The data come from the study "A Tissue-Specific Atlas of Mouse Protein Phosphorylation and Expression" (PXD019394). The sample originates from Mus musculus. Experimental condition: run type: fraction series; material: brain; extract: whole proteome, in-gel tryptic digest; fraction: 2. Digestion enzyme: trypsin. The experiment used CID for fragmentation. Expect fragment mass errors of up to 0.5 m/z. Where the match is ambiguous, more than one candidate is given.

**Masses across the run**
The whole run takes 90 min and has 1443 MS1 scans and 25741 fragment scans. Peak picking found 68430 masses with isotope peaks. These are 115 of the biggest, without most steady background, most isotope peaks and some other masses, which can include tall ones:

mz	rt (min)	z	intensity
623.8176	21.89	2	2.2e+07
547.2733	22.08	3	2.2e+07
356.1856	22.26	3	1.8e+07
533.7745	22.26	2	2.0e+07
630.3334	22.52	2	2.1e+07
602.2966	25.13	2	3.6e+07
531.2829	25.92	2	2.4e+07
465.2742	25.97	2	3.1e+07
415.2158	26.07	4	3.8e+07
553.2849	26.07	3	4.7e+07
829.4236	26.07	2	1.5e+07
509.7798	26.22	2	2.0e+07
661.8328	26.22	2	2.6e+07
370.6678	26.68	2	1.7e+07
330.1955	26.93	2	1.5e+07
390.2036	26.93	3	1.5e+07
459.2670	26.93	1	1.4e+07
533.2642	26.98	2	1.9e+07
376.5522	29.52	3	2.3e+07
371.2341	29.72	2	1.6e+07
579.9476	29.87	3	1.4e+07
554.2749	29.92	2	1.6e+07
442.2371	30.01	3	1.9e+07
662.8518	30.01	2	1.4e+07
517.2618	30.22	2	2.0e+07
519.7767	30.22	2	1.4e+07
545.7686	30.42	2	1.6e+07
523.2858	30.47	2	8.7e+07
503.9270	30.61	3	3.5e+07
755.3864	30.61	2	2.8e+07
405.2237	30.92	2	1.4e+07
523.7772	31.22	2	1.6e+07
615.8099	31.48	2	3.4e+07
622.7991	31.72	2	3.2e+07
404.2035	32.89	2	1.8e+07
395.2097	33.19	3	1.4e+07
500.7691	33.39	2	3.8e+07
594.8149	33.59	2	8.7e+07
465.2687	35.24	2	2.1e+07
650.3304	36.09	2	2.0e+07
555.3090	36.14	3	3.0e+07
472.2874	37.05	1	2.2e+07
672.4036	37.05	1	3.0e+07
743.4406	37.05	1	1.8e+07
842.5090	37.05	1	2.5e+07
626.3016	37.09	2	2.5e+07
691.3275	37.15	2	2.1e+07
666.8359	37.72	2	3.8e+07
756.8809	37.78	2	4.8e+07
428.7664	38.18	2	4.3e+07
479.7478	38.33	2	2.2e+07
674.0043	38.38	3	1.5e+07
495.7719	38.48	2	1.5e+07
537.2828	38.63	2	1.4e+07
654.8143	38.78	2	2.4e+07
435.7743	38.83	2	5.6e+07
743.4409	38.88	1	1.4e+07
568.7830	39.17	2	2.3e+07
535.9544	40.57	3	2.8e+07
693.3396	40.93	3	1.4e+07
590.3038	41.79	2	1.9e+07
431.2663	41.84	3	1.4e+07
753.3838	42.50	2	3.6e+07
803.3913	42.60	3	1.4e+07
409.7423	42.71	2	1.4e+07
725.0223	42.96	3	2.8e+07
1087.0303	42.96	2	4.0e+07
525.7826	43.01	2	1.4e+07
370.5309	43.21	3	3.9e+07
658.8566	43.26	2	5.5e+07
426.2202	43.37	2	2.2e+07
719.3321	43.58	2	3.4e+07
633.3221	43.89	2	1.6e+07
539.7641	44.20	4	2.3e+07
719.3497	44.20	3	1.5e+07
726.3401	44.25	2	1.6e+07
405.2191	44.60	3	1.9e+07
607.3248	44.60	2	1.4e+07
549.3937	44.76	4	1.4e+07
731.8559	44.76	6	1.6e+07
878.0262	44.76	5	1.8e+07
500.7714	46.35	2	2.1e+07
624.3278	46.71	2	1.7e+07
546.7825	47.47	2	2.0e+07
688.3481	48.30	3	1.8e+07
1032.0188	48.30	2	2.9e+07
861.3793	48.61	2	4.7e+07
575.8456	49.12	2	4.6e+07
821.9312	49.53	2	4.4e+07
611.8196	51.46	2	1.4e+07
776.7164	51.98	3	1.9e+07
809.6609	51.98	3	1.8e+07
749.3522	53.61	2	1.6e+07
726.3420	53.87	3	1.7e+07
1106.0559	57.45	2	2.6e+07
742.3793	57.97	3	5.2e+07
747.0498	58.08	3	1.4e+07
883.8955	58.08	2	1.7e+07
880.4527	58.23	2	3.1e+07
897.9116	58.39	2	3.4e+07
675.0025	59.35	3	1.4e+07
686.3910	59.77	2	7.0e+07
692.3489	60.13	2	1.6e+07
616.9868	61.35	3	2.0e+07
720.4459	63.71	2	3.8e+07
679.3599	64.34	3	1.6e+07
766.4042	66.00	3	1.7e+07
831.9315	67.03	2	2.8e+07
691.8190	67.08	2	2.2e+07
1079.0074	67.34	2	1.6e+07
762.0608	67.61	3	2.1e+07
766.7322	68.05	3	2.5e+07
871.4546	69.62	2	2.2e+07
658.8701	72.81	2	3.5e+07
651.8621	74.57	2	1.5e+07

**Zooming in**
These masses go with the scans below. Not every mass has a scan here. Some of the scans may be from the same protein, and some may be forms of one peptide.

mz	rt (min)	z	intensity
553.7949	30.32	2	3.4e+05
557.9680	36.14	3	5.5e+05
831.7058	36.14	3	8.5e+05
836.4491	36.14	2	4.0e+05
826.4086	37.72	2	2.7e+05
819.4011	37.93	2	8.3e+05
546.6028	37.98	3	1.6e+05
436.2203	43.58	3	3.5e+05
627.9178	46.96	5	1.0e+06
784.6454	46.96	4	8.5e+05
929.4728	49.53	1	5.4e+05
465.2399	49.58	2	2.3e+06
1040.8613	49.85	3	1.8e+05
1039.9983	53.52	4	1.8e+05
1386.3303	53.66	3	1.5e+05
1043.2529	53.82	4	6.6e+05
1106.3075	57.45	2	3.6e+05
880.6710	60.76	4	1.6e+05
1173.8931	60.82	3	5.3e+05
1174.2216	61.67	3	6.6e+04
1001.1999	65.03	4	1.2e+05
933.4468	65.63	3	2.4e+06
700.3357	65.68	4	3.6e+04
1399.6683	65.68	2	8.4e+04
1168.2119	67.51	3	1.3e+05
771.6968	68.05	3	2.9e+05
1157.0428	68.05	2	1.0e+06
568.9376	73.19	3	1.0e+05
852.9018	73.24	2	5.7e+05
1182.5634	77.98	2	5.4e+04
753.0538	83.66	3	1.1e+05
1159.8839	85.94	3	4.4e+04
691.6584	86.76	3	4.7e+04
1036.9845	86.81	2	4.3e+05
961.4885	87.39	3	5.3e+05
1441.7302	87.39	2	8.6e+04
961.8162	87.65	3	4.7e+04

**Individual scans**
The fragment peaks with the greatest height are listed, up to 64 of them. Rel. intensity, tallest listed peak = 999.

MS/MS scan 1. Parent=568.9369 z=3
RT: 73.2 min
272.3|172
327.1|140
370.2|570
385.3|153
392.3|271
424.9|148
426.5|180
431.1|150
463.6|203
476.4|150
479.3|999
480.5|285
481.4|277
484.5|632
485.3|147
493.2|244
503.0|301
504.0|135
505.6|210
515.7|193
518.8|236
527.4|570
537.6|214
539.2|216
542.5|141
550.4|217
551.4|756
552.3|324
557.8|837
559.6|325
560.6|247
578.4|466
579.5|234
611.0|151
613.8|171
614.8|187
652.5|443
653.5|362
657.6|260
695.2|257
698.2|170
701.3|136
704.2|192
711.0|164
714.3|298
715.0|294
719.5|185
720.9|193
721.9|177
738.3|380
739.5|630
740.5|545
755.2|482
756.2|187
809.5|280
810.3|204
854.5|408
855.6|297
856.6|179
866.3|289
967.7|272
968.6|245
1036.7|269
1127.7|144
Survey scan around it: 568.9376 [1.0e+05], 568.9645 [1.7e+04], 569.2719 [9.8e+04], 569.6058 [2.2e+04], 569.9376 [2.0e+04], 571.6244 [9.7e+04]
Labelled peaks:
ion	m/z
y3	392.3
y4	479.3
y5	578.4
y6	738.3
y7²⁺	426.5
y9²⁺	527.4
b5	652.5
b6	739.5
b7	854.5
b8	967.7
b8²⁺	484.5
b9	1127.7
b10²⁺	613.8
b11²⁺	657.6
y4 M+1	480.5
y5 M+1	579.5
Rank 1: FLDYLSDLC(cam)VSMNK, 99%
Protein: Inositol 1,4,5-trisphosphate-gated calcium channel ITPR1 (Itpr1, P11881)

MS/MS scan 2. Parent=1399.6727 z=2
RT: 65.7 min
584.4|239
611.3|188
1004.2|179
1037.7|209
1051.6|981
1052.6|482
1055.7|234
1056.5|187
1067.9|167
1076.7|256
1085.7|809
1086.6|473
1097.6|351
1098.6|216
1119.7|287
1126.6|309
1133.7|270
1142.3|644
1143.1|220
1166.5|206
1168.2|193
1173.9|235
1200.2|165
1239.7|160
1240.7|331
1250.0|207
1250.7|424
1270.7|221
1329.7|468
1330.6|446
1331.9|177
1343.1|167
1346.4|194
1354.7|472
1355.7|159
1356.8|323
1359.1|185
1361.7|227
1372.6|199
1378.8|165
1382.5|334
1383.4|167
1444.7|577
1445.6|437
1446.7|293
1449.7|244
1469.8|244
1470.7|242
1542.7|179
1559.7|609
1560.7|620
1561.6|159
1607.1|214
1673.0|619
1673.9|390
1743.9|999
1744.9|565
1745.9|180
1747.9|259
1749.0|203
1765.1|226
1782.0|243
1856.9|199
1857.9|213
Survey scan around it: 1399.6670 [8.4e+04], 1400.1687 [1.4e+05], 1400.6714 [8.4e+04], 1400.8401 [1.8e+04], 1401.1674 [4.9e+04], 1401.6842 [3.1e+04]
Labelled peaks:
ion	m/z
y10	1051.6
y11	1166.5
y12	1329.7
y13	1444.7
y14	1559.7
y16	1743.9
y17	1856.9
y20²⁺	1085.7
y21²⁺	1142.3
y24²⁺	1343.1
b9	1055.7
b10	1126.6
b11	1239.7
b12	1354.7
b13	1469.8
b15	1747.9
y14-NH3	1542.7
y20-H2O²⁺	1076.7
b5-H2O	611.3
y10 M+1	1052.6
b9 M+1	1056.5
y12 M+1	1330.6
b12 M+1	1355.7
y13 M+1	1445.6
b13 M+1	1470.7
y14 M+1	1560.7
y16 M+1	1744.9
b15 M+1	1749.0
y17 M+1	1857.9
Rank 1: LWSEIPSEIAIDDYDSSGTSKDEIK, 99%
Protein: Inositol 1,4,5-trisphosphate-gated calcium channel ITPR1 (Itpr1, P11881)

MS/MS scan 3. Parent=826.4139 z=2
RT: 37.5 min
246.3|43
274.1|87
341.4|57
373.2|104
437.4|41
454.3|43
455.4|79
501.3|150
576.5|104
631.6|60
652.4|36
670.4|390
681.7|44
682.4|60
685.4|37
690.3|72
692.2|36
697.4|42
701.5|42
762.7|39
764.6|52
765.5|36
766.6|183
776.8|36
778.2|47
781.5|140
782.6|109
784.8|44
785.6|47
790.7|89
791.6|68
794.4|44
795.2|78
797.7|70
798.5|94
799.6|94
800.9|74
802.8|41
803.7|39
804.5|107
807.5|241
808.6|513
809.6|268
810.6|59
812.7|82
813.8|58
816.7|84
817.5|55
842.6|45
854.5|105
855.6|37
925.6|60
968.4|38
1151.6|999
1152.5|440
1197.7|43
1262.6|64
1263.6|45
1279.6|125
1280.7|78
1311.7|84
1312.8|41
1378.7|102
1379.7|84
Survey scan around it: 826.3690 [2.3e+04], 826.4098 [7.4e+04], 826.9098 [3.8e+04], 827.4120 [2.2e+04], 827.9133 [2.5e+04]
Labelled peaks:
ion	m/z
y3	341.4
y4	455.4
y6	682.4
y8	854.5
y9	925.6
y11	1151.6
y11²⁺	576.5
y12	1279.6
y13	1378.7
b2	274.1
b3	373.2
b4	501.3
b7	798.5
b11	1197.7
b12	1311.7
y4-H2O	437.4
y12-NH3	1262.6
a2	246.3
y8 M+1	855.6
y11 M+1	1152.5
y12-NH3 M+1	1263.6
y12 M+1	1280.7
b12 M+1	1312.8
y13 M+1	1379.7
Rank 1: C(pam)VVQPEAGDLNNPPK, 75% / something else, 25%
Protein: Inositol 1,4,5-trisphosphate-gated calcium channel ITPR1 (Itpr1, P11881), if the peptide is right

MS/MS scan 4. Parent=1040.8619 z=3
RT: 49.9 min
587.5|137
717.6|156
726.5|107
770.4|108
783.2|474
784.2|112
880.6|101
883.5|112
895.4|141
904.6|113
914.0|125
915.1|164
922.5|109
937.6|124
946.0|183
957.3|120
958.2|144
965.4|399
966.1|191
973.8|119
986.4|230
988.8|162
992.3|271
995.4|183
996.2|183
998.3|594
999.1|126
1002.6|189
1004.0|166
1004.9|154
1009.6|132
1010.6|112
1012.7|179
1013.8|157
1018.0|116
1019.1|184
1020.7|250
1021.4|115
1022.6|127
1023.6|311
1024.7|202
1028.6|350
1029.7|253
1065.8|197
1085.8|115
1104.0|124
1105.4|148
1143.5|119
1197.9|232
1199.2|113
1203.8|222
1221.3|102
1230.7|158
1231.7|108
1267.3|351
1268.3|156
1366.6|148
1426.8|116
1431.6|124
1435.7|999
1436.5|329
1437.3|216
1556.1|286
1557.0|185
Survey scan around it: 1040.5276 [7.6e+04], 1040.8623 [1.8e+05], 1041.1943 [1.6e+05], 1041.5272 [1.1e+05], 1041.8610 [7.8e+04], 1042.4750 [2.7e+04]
Labelled peaks:
ion	m/z
y5	587.5
y10	1230.7
y20²⁺	1197.9
y24²⁺	1435.7
b8	1012.7
b13²⁺	783.2
b16²⁺	946.0
b20²⁺	1203.8
b21²⁺	1267.3
b7-H2O	895.4
b8-NH3 or y25³⁺	995.4
y10 M+1	1231.7
Rank 1: HLC(cam)TNTWVHSTN(deam)IPIDKEEEKPVMLK, 35% / HLC(cam)TNTWVHSTNIPIDKEEEKPVMLK at M+1, 25% / HLC(cam)TN(deam)TWVHSTNIPIDKEEEKPVMLK, 15% / something else, 25%
Protein: Inositol 1,4,5-trisphosphate-gated calcium channel ITPR1 (Itpr1, P11881), if the peptide is right

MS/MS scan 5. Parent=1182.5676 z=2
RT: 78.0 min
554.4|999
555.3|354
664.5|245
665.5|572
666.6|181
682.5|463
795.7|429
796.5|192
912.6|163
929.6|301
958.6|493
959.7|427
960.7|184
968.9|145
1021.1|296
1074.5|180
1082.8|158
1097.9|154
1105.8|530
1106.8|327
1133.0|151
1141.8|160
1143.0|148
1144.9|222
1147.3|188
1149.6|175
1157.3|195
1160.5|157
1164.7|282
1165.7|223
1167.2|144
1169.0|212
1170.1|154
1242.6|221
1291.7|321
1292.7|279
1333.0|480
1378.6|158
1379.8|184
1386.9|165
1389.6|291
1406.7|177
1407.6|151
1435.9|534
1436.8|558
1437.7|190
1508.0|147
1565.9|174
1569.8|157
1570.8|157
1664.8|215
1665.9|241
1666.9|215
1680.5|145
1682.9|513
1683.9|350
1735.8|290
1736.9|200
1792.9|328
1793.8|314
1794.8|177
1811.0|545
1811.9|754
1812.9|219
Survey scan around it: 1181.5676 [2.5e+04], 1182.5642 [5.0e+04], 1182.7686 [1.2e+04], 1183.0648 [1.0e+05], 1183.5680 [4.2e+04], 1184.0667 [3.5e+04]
Labelled peaks:
ion	m/z
y4	554.4
y5	682.5
y6	795.7
y7	958.6
y8	1105.8
y9	1291.7
y10	1378.6
y11	1435.9
y14	1735.8
y16²⁺	968.9
y18²⁺	1082.8
b9	929.6
b13	1406.7
b14	1569.8
b15	1682.9
b16	1811.0
y5-H2O	664.5
b9-NH3	912.6
b12-NH3	1242.6
b13-NH3	1389.6
b15-H2O	1664.8
b15-NH3	1665.9
b16-H2O	1792.9
y4 M+1	555.3
y6 M+1	796.5
y8 M+1	1106.8
y9 M+1	1292.7
b13 M+1	1407.6
y11 M+1	1436.8
b14 M+1	1570.8
b15-NH3 M+1	1666.9
b15 M+1	1683.9
y14 M+1	1736.9
b16-H2O M+1	1793.8
b16 M+1	1811.9
Rank 1: VTLDEAGNEGSWFYIQPFYK, 99%
Protein: Inositol 1,4,5-trisphosphate-gated calcium channel ITPR1 (Itpr1, P11881)

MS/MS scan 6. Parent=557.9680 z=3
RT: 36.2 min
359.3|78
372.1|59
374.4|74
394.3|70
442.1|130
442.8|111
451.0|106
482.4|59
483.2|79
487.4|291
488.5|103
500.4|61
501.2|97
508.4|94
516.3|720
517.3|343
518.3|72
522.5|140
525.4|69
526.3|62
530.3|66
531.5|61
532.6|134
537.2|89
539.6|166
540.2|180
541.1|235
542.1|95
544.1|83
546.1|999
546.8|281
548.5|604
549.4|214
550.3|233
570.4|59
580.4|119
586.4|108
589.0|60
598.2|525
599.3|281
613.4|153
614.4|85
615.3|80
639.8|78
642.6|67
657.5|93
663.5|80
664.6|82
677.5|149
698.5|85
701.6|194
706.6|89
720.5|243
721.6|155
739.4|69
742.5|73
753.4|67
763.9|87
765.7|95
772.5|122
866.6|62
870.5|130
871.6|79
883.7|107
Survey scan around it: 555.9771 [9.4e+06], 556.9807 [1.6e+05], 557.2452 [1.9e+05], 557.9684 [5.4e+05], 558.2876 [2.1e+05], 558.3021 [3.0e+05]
Labelled peaks:
ion	m/z
y3	374.4
y4	487.4
y5	586.4
y6	657.5
y7	772.5
y11²⁺	589.0
y14²⁺	701.6
y15²⁺	765.7
b8	698.5
b10²⁺	451.0
b11²⁺	508.4
b12²⁺	544.1
b15²⁺	706.6
y4 M+1	488.5
Rank 1: AAKPGAN(deam)STTDAVLLNK, 90%
Protein: Inositol 1,4,5-trisphosphate-gated calcium channel ITPR1 (Itpr1, P11881)

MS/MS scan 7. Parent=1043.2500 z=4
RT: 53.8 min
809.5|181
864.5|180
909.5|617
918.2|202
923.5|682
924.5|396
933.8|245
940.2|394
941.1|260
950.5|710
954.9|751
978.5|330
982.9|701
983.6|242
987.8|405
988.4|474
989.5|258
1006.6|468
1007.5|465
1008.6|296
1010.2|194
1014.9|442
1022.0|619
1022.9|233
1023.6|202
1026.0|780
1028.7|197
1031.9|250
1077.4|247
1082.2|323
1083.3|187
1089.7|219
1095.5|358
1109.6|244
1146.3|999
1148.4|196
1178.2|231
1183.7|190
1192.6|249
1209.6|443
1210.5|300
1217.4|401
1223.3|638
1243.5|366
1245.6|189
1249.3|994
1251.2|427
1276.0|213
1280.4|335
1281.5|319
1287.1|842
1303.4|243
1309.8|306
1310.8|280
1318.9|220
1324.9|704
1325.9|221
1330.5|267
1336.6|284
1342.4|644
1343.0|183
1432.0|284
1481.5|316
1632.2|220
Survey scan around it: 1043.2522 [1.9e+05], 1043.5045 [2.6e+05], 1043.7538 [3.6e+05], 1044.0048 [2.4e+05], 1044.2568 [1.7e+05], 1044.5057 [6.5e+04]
Labelled peaks:
ion	m/z
y7	909.5
y9	1095.5
y10	1209.6
y32³⁺	1183.7
y34³⁺	1249.3
y35³⁺	1287.1
y36³⁺	1324.9
b9	864.5
b11	1089.7
b20²⁺	1031.9
b22²⁺	1146.3
b24²⁺	1223.3
b27²⁺	1432.0
b28²⁺	1481.5
b35³⁺	1251.2
y10-NH3	1192.6
y10 M+1	1210.5
Rank 1: VVLNPVNAGQPLHASSHQLVDNPGC(pam)NEVNSVNC(cam)NTSWK, 75% / something else, 25%
Protein: Inositol 1,4,5-trisphosphate-gated calcium channel ITPR1 (Itpr1, P11881), if the peptide is right

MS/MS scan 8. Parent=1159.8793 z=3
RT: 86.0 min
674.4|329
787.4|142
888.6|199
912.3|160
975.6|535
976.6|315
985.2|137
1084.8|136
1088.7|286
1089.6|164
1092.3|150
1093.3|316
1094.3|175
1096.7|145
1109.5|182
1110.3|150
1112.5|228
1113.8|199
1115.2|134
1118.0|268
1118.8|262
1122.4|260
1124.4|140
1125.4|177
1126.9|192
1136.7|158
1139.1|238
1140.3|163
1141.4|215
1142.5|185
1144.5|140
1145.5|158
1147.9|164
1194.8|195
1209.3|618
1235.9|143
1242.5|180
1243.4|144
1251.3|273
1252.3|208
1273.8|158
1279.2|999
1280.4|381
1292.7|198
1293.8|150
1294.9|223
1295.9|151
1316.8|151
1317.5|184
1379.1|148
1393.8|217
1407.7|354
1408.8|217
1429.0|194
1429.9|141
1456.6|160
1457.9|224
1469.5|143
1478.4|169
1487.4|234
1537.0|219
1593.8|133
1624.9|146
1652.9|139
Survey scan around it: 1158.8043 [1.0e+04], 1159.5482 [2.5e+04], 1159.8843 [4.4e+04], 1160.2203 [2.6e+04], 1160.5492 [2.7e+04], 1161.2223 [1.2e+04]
Labelled peaks:
ion	m/z
y6	674.4
y7	787.4
y8	888.6
y9	975.6
y10	1088.7
y11	1235.9
y12	1292.7
y13	1407.7
y16	1652.9
y27²⁺	1456.6
b14	1624.9
b18²⁺	985.2
b20²⁺	1093.3
b28²⁺	1487.4
b29²⁺	1537.0
b28-H2O²⁺	1478.4
y9 M+1	976.6
y10 M+1	1089.6
y12 M+1	1293.8
y13 M+1	1408.8
Rank 1: MSSFLHIGDIC(cam)SLYAEGSTN(deam)GFISTLGLVDDR at M+1, 90%
Protein: Inositol 1,4,5-trisphosphate-gated calcium channel ITPR1 (Itpr1, P11881)

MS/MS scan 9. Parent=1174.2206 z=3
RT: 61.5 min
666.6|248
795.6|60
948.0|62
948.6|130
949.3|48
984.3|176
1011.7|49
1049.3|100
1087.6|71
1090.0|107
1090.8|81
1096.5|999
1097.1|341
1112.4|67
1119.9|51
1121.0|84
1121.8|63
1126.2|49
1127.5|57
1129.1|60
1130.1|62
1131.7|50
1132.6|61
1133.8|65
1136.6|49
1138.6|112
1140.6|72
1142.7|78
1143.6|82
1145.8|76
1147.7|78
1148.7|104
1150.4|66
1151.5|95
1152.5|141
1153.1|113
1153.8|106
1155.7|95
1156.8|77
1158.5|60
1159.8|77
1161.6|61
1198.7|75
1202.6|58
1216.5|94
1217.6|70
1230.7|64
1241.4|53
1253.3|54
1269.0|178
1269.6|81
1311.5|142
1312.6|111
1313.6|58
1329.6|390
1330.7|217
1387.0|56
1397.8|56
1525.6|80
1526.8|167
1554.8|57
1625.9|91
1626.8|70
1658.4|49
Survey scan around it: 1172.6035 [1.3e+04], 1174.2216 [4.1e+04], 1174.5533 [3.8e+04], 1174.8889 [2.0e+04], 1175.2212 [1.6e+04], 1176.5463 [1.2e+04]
Labelled peaks:
ion	m/z
y6	666.6
y7	795.6
y17²⁺	948.6
y18²⁺	984.3
y20²⁺	1096.5
y21²⁺	1153.1
y23²⁺	1253.3
b10	1087.6
b11	1216.5
b12	1329.6
b14	1554.8
b15	1625.9
y10-H2O	1148.7
b11-H2O	1198.7
b12-H2O	1311.5
a14	1526.8
b12-H2O M+1	1312.6
b12 M+1	1330.7
b15 M+1	1626.8
Rank 1: QISIDESENAELPQAPEAEN(deam)STEELEPSPPLR, 75% / something else, 25%
Protein: a variant or close relative of Inositol 1,4,5-trisphosphate-gated calcium channel ITPR1 (Itpr1, P11881), if the peptide is right

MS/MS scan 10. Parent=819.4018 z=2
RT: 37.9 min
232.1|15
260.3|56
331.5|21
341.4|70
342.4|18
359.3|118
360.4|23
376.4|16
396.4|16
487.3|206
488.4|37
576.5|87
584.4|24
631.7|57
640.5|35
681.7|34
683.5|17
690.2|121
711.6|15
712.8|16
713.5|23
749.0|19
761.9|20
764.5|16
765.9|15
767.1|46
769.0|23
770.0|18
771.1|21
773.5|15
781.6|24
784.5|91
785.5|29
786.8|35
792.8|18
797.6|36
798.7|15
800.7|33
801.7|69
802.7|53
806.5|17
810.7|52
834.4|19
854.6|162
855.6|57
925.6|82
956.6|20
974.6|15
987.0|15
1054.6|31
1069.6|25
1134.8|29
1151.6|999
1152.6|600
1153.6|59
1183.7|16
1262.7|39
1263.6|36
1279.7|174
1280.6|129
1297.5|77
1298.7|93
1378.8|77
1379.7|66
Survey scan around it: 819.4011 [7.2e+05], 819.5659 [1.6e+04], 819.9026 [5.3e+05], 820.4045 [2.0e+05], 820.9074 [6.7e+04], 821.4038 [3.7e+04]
Labelled peaks:
ion	m/z
y7	797.6
y8	854.6
y9	925.6
y10	1054.6
y11	1151.6
y11²⁺	576.5
y12²⁺	640.5
y13	1378.8
y13²⁺	690.2
b2	260.3
b3	359.3
b4	487.3
b5	584.4
b6	713.5
b7	784.5
b10	1069.6
b11	1183.7
b12	1297.5
y11-NH3	1134.8
y12-NH3	1262.7
a3	331.5
y12 or b12-H2O	1279.7
parent-H2O²⁺	810.7
b3 M+1	360.4
b4 M+1	488.4
b7 M+1	785.5
y7 M+1	798.7
y8 M+1	855.6
y11 M+1	1152.6
y12-NH3 M+1	1263.6
y13 M+1	1379.7
Rank 1: C(cam)VVQPEAGDLNNPPK, 99%
Protein: Inositol 1,4,5-trisphosphate-gated calcium channel ITPR1 (Itpr1, P11881)

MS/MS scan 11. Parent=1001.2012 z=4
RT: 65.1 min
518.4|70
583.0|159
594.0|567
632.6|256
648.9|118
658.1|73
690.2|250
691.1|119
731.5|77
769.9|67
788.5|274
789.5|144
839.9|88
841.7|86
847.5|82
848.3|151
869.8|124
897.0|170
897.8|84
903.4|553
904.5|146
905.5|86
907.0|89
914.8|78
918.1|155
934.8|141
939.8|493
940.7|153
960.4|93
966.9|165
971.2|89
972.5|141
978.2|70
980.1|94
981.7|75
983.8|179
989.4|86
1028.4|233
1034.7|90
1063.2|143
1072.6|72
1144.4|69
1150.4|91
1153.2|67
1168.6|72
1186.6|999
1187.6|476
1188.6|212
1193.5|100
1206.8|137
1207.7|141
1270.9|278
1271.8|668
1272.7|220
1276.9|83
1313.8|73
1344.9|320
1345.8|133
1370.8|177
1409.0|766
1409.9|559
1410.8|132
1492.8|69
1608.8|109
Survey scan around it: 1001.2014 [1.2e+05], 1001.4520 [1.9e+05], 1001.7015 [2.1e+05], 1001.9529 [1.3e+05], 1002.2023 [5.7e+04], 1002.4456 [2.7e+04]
Labelled peaks:
ion	m/z
y7	788.5
y8	903.4
y11	1186.6
y11²⁺	594.0
y12²⁺	658.1
y13²⁺	731.5
b10²⁺	518.4
b11²⁺	583.0
b12²⁺	632.6
b13²⁺	690.2
b16²⁺	869.8
b19²⁺	1063.2
b20²⁺	1150.4
b23²⁺	1344.9
b23³⁺	897.0
b24²⁺	1409.0
b34³⁺	1276.9
y11-H2O	1168.6
b24³⁺ or y16²⁺	939.8
y20²⁺ or b21²⁺	1206.8
y7 M+1	789.5
y8 M+1	904.5
y11 M+1	1187.6
Rank 1: HLATGHYLAAEVDPDFEEEC(pam)LEFQPSVDPDQDASR, 35% / something else, 65%
Protein: Inositol 1,4,5-trisphosphate-gated calcium channel ITPR1 (Itpr1, P11881), if the peptide is right

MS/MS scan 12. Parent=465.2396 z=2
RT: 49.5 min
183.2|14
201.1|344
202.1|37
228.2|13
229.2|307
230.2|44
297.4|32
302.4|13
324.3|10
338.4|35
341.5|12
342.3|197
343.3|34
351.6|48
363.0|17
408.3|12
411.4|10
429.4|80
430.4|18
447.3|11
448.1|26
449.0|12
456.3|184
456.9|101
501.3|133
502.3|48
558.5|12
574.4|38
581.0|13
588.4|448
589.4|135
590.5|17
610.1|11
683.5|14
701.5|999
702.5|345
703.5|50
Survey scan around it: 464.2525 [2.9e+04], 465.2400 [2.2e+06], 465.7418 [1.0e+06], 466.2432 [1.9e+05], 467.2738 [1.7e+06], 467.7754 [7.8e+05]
Labelled peaks:
ion	m/z
y2	338.4
y3	501.3
y4	588.4
y5	701.5
y5²⁺	351.6
b2	229.2
b3	342.3
b4	429.4
b5-H2O	574.4
a2	201.1
parent-H2O²⁺	456.3
b4 M+1	430.4
y3 M+1	502.3
y4 M+1	589.4
y5 M+1	702.5
Rank 1: DILSYYR, 95%
Protein: Inositol 1,4,5-trisphosphate-gated calcium channel ITPR1 (Itpr1, P11881)

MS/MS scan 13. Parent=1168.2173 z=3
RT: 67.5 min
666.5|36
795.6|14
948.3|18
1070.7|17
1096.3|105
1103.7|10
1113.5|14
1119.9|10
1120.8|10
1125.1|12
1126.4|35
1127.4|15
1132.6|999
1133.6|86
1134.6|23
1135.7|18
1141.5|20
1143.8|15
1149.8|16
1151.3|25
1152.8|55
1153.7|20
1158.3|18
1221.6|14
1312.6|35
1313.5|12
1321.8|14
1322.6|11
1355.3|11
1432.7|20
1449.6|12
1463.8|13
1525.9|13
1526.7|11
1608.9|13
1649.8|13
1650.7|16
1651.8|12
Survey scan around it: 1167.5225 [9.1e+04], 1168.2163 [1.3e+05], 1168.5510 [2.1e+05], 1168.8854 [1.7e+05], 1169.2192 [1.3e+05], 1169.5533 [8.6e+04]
Labelled peaks:
ion	m/z
y6	666.5
y20²⁺	1096.3
y21²⁺	1152.8
b12	1312.6
b12 M+1	1313.5
Rank 1: (pyro)-QISIDESENAELPQAPEAENSTEELEPSPPLR, 60% / something else, 40%
Protein: a variant or close relative of Inositol 1,4,5-trisphosphate-gated calcium channel ITPR1 (Itpr1, P11881), if the peptide is right

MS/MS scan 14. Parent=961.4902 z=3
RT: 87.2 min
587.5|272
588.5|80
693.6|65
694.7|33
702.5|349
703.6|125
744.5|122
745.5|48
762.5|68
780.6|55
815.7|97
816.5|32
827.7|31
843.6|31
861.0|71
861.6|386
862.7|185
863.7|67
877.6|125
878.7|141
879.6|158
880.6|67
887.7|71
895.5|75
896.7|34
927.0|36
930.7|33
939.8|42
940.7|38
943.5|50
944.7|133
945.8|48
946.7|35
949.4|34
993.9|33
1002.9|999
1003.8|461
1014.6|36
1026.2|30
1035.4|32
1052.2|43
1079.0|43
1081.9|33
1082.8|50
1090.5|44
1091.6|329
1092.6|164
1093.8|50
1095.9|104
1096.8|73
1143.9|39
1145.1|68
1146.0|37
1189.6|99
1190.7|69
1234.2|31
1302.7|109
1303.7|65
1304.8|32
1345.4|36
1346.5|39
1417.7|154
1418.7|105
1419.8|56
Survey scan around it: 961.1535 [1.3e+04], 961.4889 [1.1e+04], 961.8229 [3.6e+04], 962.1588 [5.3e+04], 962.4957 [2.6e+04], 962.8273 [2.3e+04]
Labelled peaks:
ion	m/z
y5	587.5
y6	702.5
y7	815.7
y8	944.7
y15²⁺	861.0
y18²⁺	1002.9
y19²⁺	1052.2
y20²⁺	1095.9
b6	693.6
b7	780.6
b8	879.6
b7-H2O	762.5
y5 M+1	588.5
b6 M+1	694.7
y6 M+1	703.6
y7 M+1	816.5
y8 M+1	945.8
Rank 1: MVYSLVSVPEGNDISSIFELDPTTLR, 90%
Protein: Inositol 1,4,5-trisphosphate-gated calcium channel ITPR1 (Itpr1, P11881)

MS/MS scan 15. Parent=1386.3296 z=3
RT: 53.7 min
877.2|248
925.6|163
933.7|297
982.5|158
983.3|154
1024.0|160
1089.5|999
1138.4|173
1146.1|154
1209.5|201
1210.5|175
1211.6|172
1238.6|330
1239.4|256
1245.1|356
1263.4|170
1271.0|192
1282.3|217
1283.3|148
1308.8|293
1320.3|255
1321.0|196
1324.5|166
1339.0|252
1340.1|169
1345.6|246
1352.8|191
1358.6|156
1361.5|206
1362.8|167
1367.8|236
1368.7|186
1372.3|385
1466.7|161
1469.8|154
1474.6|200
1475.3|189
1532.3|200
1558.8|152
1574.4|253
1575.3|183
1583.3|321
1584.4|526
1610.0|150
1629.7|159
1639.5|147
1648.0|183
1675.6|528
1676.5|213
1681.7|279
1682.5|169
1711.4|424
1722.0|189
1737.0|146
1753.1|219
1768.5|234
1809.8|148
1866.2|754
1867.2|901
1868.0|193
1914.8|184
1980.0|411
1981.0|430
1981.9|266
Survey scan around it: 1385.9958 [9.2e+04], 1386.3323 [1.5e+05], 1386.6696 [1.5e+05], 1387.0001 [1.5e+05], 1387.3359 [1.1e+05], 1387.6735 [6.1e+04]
Labelled peaks:
ion	m/z
y10	1209.5
y11	1308.8
y28²⁺	1583.3
y30²⁺	1675.6
y31²⁺	1711.4
y32²⁺	1768.5
y34²⁺	1866.2
y36²⁺	1980.0
b17	1722.0
b18²⁺	925.6
b19²⁺	982.5
b21²⁺	1089.5
y10 M+1	1210.5
Rank 1: VVLNPVNAGQPLHASSHQLVDNPGC(cam)N(deam)EVNSVNC(cam)NTSWK, 60% / VVLNPVNAGQPLHASSHQLVDNPGC(cam)NEVN(deam)SVNC(cam)NTSWK, 10% / VVLNPVNAGQPLHASSHQLVDNPGC(cam)NEVNSVN(deam)C(cam)NTSWK, 10% / VVLNPVNAGQPLHASSHQLVDNPGC(cam)NEVNSVNC(cam)N(deam)TSWK, 5% / something else, 15%
Protein: Inositol 1,4,5-trisphosphate-gated calcium channel ITPR1 (Itpr1, P11881)

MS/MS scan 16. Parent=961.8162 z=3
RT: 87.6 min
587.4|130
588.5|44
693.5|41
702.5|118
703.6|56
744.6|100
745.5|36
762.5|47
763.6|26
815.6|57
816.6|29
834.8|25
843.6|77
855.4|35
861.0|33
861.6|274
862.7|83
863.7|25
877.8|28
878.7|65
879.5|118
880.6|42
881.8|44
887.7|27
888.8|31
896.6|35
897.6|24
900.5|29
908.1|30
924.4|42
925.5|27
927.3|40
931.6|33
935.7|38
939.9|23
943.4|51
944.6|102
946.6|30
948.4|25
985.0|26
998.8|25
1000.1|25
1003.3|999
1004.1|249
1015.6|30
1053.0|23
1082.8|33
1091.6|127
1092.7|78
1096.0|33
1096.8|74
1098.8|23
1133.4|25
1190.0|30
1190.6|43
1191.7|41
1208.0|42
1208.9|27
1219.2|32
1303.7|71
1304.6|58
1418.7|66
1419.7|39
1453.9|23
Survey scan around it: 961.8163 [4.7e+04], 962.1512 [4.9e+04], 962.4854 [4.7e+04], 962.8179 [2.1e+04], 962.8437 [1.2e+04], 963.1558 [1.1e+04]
Labelled peaks:
ion	m/z
y5	587.4
y6	702.5
y7	815.6
y8	944.6
y9	1091.6
y18²⁺	1003.3
b6	693.5
b8	879.5
b7-H2O	762.5
b14-H2O²⁺	744.6
y15²⁺ or b8-H2O	861.6
y5 M+1	588.5
y6 M+1	703.6
b7-H2O M+1	763.6
y7 M+1	816.6
b8 M+1	880.6
y9 M+1	1092.7
Rank 1: MVYSLVSVPEGN(deam)DISSIFELDPTTLR, 40% / something else, 60%
Protein: Inositol 1,4,5-trisphosphate-gated calcium channel ITPR1 (Itpr1, P11881), if the peptide is right

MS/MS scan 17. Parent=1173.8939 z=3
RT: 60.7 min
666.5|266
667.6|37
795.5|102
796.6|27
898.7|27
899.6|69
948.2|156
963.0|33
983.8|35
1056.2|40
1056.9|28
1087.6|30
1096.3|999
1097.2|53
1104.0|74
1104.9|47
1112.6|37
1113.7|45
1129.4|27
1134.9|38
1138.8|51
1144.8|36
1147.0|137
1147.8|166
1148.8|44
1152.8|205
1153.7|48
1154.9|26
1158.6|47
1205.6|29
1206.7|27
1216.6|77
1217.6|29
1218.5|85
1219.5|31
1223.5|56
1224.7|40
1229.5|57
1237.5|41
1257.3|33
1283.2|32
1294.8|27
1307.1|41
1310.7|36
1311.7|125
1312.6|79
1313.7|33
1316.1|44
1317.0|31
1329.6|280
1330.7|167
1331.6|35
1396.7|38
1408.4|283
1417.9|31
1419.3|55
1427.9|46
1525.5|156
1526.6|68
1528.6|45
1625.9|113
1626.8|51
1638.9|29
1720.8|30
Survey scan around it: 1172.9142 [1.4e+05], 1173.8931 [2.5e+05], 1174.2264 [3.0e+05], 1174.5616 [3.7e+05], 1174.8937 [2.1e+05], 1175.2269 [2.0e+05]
Labelled peaks:
ion	m/z
y6	666.5
y7	795.5
y16²⁺	899.6
y17²⁺	948.2
y18²⁺	983.8
y20²⁺	1096.3
y21²⁺	1152.8
y26²⁺	1417.9
b11	1216.6
b12	1329.6
b15	1625.9
b26²⁺	1427.9
b12-H2O	1311.7
y6 M+1	667.6
y7 M+1	796.6
b11 M+1	1217.6
b12 M+1	1330.7
b15 M+1	1626.8
Rank 1: QISIDESENAELPQAPEAENSTEELEPSPPLR, 90%
Protein: a variant or close relative of Inositol 1,4,5-trisphosphate-gated calcium channel ITPR1 (Itpr1, P11881)

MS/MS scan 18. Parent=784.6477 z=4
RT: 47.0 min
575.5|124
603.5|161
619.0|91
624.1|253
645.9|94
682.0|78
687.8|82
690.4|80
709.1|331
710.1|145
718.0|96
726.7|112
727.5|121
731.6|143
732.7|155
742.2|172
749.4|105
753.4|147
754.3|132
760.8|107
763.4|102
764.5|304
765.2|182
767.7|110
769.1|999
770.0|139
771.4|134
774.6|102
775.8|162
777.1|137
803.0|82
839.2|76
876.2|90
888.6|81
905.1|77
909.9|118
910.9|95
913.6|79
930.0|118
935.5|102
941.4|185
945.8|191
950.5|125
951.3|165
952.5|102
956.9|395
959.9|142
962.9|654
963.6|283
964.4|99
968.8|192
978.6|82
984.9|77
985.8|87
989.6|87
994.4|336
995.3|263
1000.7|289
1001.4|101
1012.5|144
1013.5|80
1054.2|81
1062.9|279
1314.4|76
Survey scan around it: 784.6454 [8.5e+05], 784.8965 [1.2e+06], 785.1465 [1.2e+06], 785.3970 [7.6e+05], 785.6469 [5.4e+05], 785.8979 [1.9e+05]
Labelled peaks:
ion	m/z
y5	603.5
y6	731.6
y8	989.6
y17²⁺	994.4
y18²⁺	1062.9
y18³⁺	709.1
y24³⁺	962.9
b6	727.5
b7	913.6
b8	1012.5
b9²⁺	575.5
b10²⁺	619.0
b12²⁺	726.7
b16²⁺	945.8
y17-H2O²⁺	984.9
b8 M+1	1013.5
Rank 1: HLC(cam)TNTWVHSTNIPIDKEEEKPVM(ox)LK, 99%
Protein: Inositol 1,4,5-trisphosphate-gated calcium channel ITPR1 (Itpr1, P11881)

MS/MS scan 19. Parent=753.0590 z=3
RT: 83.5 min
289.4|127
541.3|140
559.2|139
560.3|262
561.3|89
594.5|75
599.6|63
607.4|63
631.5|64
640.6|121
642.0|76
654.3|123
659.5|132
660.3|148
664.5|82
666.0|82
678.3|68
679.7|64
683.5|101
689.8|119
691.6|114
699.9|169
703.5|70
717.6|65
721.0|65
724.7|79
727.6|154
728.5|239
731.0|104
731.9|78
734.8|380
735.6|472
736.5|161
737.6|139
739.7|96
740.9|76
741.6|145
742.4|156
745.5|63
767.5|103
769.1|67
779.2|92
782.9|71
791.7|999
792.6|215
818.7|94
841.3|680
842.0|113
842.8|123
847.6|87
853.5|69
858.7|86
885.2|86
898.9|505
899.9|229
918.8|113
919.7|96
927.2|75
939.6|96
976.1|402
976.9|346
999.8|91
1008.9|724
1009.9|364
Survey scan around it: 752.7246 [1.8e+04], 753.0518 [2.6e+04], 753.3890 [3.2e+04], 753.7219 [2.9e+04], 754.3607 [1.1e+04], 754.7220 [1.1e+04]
Labelled peaks:
ion	m/z
y4	541.3
y5	654.3
y6	767.5
y8	939.6
y13²⁺	734.8
y14²⁺	791.7
y15²⁺	841.3
y16²⁺	898.9
y16³⁺	599.6
y18²⁺	1008.9
b5-H2O	559.2
b5-NH3	560.3
b11-H2O²⁺	594.5
b18-H2O²⁺	976.1
y2 or b5²⁺	289.4
b5-NH3 M+1	561.3
Rank 1: QIGYDVLAEDTITALLHN(deam)NR, 65% / QIGYDVLAEDTITALLHNN(deam)R, 30%
Protein: Inositol 1,4,5-trisphosphate-gated calcium channel ITPR1 (Itpr1, P11881)

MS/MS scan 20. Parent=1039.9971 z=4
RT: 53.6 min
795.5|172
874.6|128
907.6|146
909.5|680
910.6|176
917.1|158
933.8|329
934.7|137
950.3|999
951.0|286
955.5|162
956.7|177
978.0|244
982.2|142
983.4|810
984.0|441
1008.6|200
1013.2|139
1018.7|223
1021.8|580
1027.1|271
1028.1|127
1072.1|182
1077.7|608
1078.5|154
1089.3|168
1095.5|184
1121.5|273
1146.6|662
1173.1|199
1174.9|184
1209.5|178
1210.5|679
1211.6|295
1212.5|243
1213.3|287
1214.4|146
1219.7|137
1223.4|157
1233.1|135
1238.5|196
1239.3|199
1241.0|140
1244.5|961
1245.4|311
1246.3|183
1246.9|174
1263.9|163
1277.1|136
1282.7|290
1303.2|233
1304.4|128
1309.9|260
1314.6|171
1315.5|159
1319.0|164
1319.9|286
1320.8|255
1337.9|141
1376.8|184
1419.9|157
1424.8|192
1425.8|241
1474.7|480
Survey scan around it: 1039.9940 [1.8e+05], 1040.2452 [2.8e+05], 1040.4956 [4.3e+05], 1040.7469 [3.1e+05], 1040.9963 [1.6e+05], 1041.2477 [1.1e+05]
Labelled peaks:
ion	m/z
y6	795.5
y7	909.5
y8	1008.6
y9	1095.5
y10	1209.5
b19²⁺	982.2
b22²⁺	1146.6
b28²⁺	1474.7
b29³⁺	1021.8
y7 M+1	910.6
Rank 1: VVLNPVNAGQPLHASSHQLVDN(deam)PGC(cam)NEVNSVNC(cam)NTSWK, 15% / VVLN(deam)PVNAGQPLHASSHQLVDNPGC(cam)NEVNSVNC(cam)NTSWK, 15% / VVLNPVNAGQPLHASSHQLVDNPGC(cam)N(deam)EVNSVNC(cam)NTSWK, 15% / VVLNPVN(deam)AGQPLHASSHQLVDNPGC(cam)NEVNSVNC(cam)NTSWK, 15% / something else, 40%
Protein: Inositol 1,4,5-trisphosphate-gated calcium channel ITPR1 (Itpr1, P11881), if the peptide is right

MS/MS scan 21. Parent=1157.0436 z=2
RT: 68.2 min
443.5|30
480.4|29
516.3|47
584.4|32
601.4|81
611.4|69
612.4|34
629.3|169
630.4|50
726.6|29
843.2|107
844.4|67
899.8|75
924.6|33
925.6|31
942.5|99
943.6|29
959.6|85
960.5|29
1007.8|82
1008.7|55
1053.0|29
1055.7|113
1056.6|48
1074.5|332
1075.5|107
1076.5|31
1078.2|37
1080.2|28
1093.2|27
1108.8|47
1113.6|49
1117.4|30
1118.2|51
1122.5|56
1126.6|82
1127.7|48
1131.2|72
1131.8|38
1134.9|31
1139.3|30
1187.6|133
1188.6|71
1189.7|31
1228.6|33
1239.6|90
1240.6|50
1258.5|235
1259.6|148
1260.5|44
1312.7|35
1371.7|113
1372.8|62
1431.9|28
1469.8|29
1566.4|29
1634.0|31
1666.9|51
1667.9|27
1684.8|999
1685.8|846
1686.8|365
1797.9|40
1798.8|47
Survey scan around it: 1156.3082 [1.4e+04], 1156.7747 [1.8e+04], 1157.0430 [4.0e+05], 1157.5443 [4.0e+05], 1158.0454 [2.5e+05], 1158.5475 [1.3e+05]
Compared with scan 2, the neutral mass is about 485.26 Da lighter. The peaks in common include scan 2's b9, b10, b11 and b13. Shifted by that mass: that scan's y12 to 844.4 (y8 here), y13 to 959.6 (y9 here), y14 to 1074.5 (y10 here), y16 to 1258.5 (y12 here), y17 to 1371.7 (y13 here).
Labelled peaks:
ion	m/z
y8	844.4
y9	959.6
y10	1074.5
y11	1187.6
y12	1258.5
y13	1371.7
y16	1684.8
y16²⁺	843.2
y17	1797.9
y19²⁺	1007.8
b4	516.3
b5	629.3
b8	942.5
b9	1055.7
b10	1126.6
b11	1239.6
b13	1469.8
y16-H2O	1666.9
b5-H2O	611.4
b8-H2O	924.6
a5	601.4
b5-H2O M+1	612.4
b5 M+1	630.4
b8 M+1	943.6
y9 M+1	960.5
b9 M+1	1056.6
y10 M+1	1075.5
b10 M+1	1127.7
y11 M+1	1188.6
y12 M+1	1259.6
y13 M+1	1372.8
y16 M+1	1685.8
y17 M+1	1798.8
Rank 1: LWSEIPSEIAIDDYDSSGTSK, 99%
Protein: Inositol 1,4,5-trisphosphate-gated calcium channel ITPR1 (Itpr1, P11881)

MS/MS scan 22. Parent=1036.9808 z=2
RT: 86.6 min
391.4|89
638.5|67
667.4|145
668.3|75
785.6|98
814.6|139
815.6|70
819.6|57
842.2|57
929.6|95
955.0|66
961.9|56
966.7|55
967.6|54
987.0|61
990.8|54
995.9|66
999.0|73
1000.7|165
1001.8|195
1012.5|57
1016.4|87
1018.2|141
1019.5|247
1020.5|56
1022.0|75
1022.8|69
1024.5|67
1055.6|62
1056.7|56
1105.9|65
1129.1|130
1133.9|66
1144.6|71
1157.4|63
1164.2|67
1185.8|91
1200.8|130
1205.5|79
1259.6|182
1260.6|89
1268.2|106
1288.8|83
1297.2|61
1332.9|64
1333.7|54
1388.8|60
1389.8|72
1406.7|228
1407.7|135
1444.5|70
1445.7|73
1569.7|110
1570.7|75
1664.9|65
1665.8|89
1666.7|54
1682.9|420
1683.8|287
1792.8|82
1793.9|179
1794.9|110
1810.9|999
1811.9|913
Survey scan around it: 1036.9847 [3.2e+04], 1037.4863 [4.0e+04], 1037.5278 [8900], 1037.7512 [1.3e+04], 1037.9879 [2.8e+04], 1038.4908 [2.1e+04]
Against scan 5, the neutral mass is about 291.17 Da lighter. The peaks in common include that scan's b9, b13, b14, b15 and b16. Shifted by that mass: scan 5's y5 to 391.4 (y3 here), y7 to 667.4 (y5 here), y8 to 814.6 (y6 here), y9 to 1000.7 (y7 here), y11 to 1144.6 (y9 here).
Labelled peaks:
ion	m/z
y3	391.4
y5	667.4
y6	814.6
y7	1000.7
y9	1144.6
b9	929.6
b12	1259.6
b13	1406.7
b14	1569.7
b15	1682.9
b16	1810.9
b11-H2O	1055.6
b13-H2O	1388.8
b13-NH3	1389.8
b15-H2O	1664.9
b15-NH3	1665.8
b16-H2O	1792.8
b16-NH3	1793.9
y6 M+1	815.6
b12 M+1	1260.6
b13 M+1	1407.7
b14 M+1	1570.7
b15-NH3 M+1	1666.7
b15 M+1	1683.8
b16-NH3 M+1	1794.9
b16 M+1	1811.9
Rank 1: VTLDEAGNEGSWFYIQPF, 90%
Protein: Inositol 1,4,5-trisphosphate-gated calcium channel ITPR1 (Itpr1, P11881)

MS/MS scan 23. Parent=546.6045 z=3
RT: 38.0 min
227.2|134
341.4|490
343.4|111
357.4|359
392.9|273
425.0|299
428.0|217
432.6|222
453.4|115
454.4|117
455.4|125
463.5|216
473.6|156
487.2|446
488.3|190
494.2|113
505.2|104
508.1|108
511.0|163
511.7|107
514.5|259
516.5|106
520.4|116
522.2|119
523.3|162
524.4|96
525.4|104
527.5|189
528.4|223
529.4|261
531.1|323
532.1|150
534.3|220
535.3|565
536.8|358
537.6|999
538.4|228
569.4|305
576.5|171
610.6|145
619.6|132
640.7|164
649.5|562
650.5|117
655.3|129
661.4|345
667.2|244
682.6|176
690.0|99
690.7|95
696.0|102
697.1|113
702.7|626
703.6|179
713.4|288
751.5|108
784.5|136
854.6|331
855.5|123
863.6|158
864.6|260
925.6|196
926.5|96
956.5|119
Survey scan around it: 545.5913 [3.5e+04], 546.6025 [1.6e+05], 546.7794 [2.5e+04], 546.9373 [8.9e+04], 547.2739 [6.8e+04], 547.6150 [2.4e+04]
Same neutral mass as scan 10, in a different charge state and at about the same time. Recurring here: that scan's b4, b6, b7, y8, y9, y11²⁺ and y13²⁺.
Labelled peaks:
ion	m/z
y3	341.4
y4	455.4
y5	569.4
y6	682.6
y8	854.6
y8²⁺	428.0
y9	925.6
y9²⁺	463.5
y11²⁺	576.5
y13²⁺	690.0
b4	487.2
b6	713.4
b7	784.5
b7²⁺	392.9
b9	956.5
b10²⁺	535.3
b12²⁺	649.5
y2-NH3	227.2
y12²⁺ or b12-H2O²⁺	640.7
b4 M+1	488.3
y8 M+1	855.5
y9 M+1	926.5
Rank 1: C(cam)VVQPEAGDLNNPPK, 99%
Protein: Inositol 1,4,5-trisphosphate-gated calcium channel ITPR1 (Itpr1, P11881)

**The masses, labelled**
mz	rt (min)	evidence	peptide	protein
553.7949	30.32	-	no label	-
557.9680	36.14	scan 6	AAKPGAN(deam)STTDAVLLNK	Itpr1
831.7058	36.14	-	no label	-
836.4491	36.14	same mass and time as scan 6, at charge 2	AAKPGAN(deam)STTDAVLLNK	Itpr1
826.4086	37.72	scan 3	C(pam)VVQPEAGDLNNPPK (uncertain)	Itpr1, if the peptide is right
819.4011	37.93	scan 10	C(cam)VVQPEAGDLNNPPK	Itpr1
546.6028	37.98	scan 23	C(cam)VVQPEAGDLNNPPK	Itpr1
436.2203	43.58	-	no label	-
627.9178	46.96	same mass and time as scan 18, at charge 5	HLC(cam)TNTWVHSTNIPIDKEEEKPVM(ox)LK	Itpr1
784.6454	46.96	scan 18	HLC(cam)TNTWVHSTNIPIDKEEEKPVM(ox)LK	Itpr1
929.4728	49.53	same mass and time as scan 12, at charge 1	DILSYYR	Itpr1
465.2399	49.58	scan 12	DILSYYR	Itpr1
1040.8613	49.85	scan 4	HLC(cam)TNTWVHSTN(deam)IPIDKEEEKPVMLK (only a guess)	Itpr1, if the peptide is right
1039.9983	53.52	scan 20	VVLNPVNAGQPLHASSHQLVDN(deam)PGC(cam)NEVNSVNC(cam)NTSWK (only a guess)	Itpr1, if the peptide is right
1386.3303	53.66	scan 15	VVLNPVNAGQPLHASSHQLVDNPGC(cam)N(deam)EVNSVNC(cam)NTSWK (site uncertain)	Itpr1
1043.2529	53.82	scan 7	VVLNPVNAGQPLHASSHQLVDNPGC(pam)NEVNSVNC(cam)NTSWK (uncertain)	Itpr1, if the peptide is right
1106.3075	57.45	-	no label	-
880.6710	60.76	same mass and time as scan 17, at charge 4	QISIDESENAELPQAPEAENSTEELEPSPPLR	a variant or close relative of Itpr1
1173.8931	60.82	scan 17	QISIDESENAELPQAPEAENSTEELEPSPPLR	a variant or close relative of Itpr1
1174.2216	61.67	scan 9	QISIDESENAELPQAPEAEN(deam)STEELEPSPPLR (uncertain)	a variant or close relative of Itpr1, if the peptide is right
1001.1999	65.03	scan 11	HLATGHYLAAEVDPDFEEEC(pam)LEFQPSVDPDQDASR (only a guess)	Itpr1, if the peptide is right
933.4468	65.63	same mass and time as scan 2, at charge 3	LWSEIPSEIAIDDYDSSGTSKDEIK	Itpr1
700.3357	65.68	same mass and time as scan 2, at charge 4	LWSEIPSEIAIDDYDSSGTSKDEIK	Itpr1
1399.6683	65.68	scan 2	LWSEIPSEIAIDDYDSSGTSKDEIK	Itpr1
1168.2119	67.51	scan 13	(pyro)-QISIDESENAELPQAPEAENSTEELEPSPPLR (uncertain)	a variant or close relative of Itpr1, if the peptide is right
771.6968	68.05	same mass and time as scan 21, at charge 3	LWSEIPSEIAIDDYDSSGTSK	Itpr1
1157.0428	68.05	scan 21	LWSEIPSEIAIDDYDSSGTSK	Itpr1
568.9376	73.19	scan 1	FLDYLSDLC(cam)VSMNK	Itpr1
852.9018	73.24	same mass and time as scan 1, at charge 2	FLDYLSDLC(cam)VSMNK	Itpr1
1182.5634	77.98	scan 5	VTLDEAGNEGSWFYIQPFYK	Itpr1
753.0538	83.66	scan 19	QIGYDVLAEDTITALLHN(deam)NR (site uncertain)	Itpr1
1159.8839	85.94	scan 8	MSSFLHIGDIC(cam)SLYAEGSTN(deam)GFISTLGLVDDR at M+1	Itpr1
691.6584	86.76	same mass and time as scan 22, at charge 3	VTLDEAGNEGSWFYIQPF	Itpr1
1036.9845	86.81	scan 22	VTLDEAGNEGSWFYIQPF	Itpr1
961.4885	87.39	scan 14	MVYSLVSVPEGNDISSIFELDPTTLR	Itpr1
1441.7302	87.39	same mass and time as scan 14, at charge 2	MVYSLVSVPEGNDISSIFELDPTTLR	Itpr1
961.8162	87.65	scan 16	MVYSLVSVPEGN(deam)DISSIFELDPTTLR (only a guess)	Itpr1, if the peptide is right

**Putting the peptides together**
- Scans 1, 2, 5, 6, 8, 10, 12, 14, 15, 17, 18, 19, 21, 22 and 23: 14 peptides of Inositol 1,4,5-trisphosphate-gated calcium channel ITPR1 (Itpr1, P11881) or of its close relatives. Scans 3, 4, 7, 9, 11, 13, 16 and 20 may belong here too.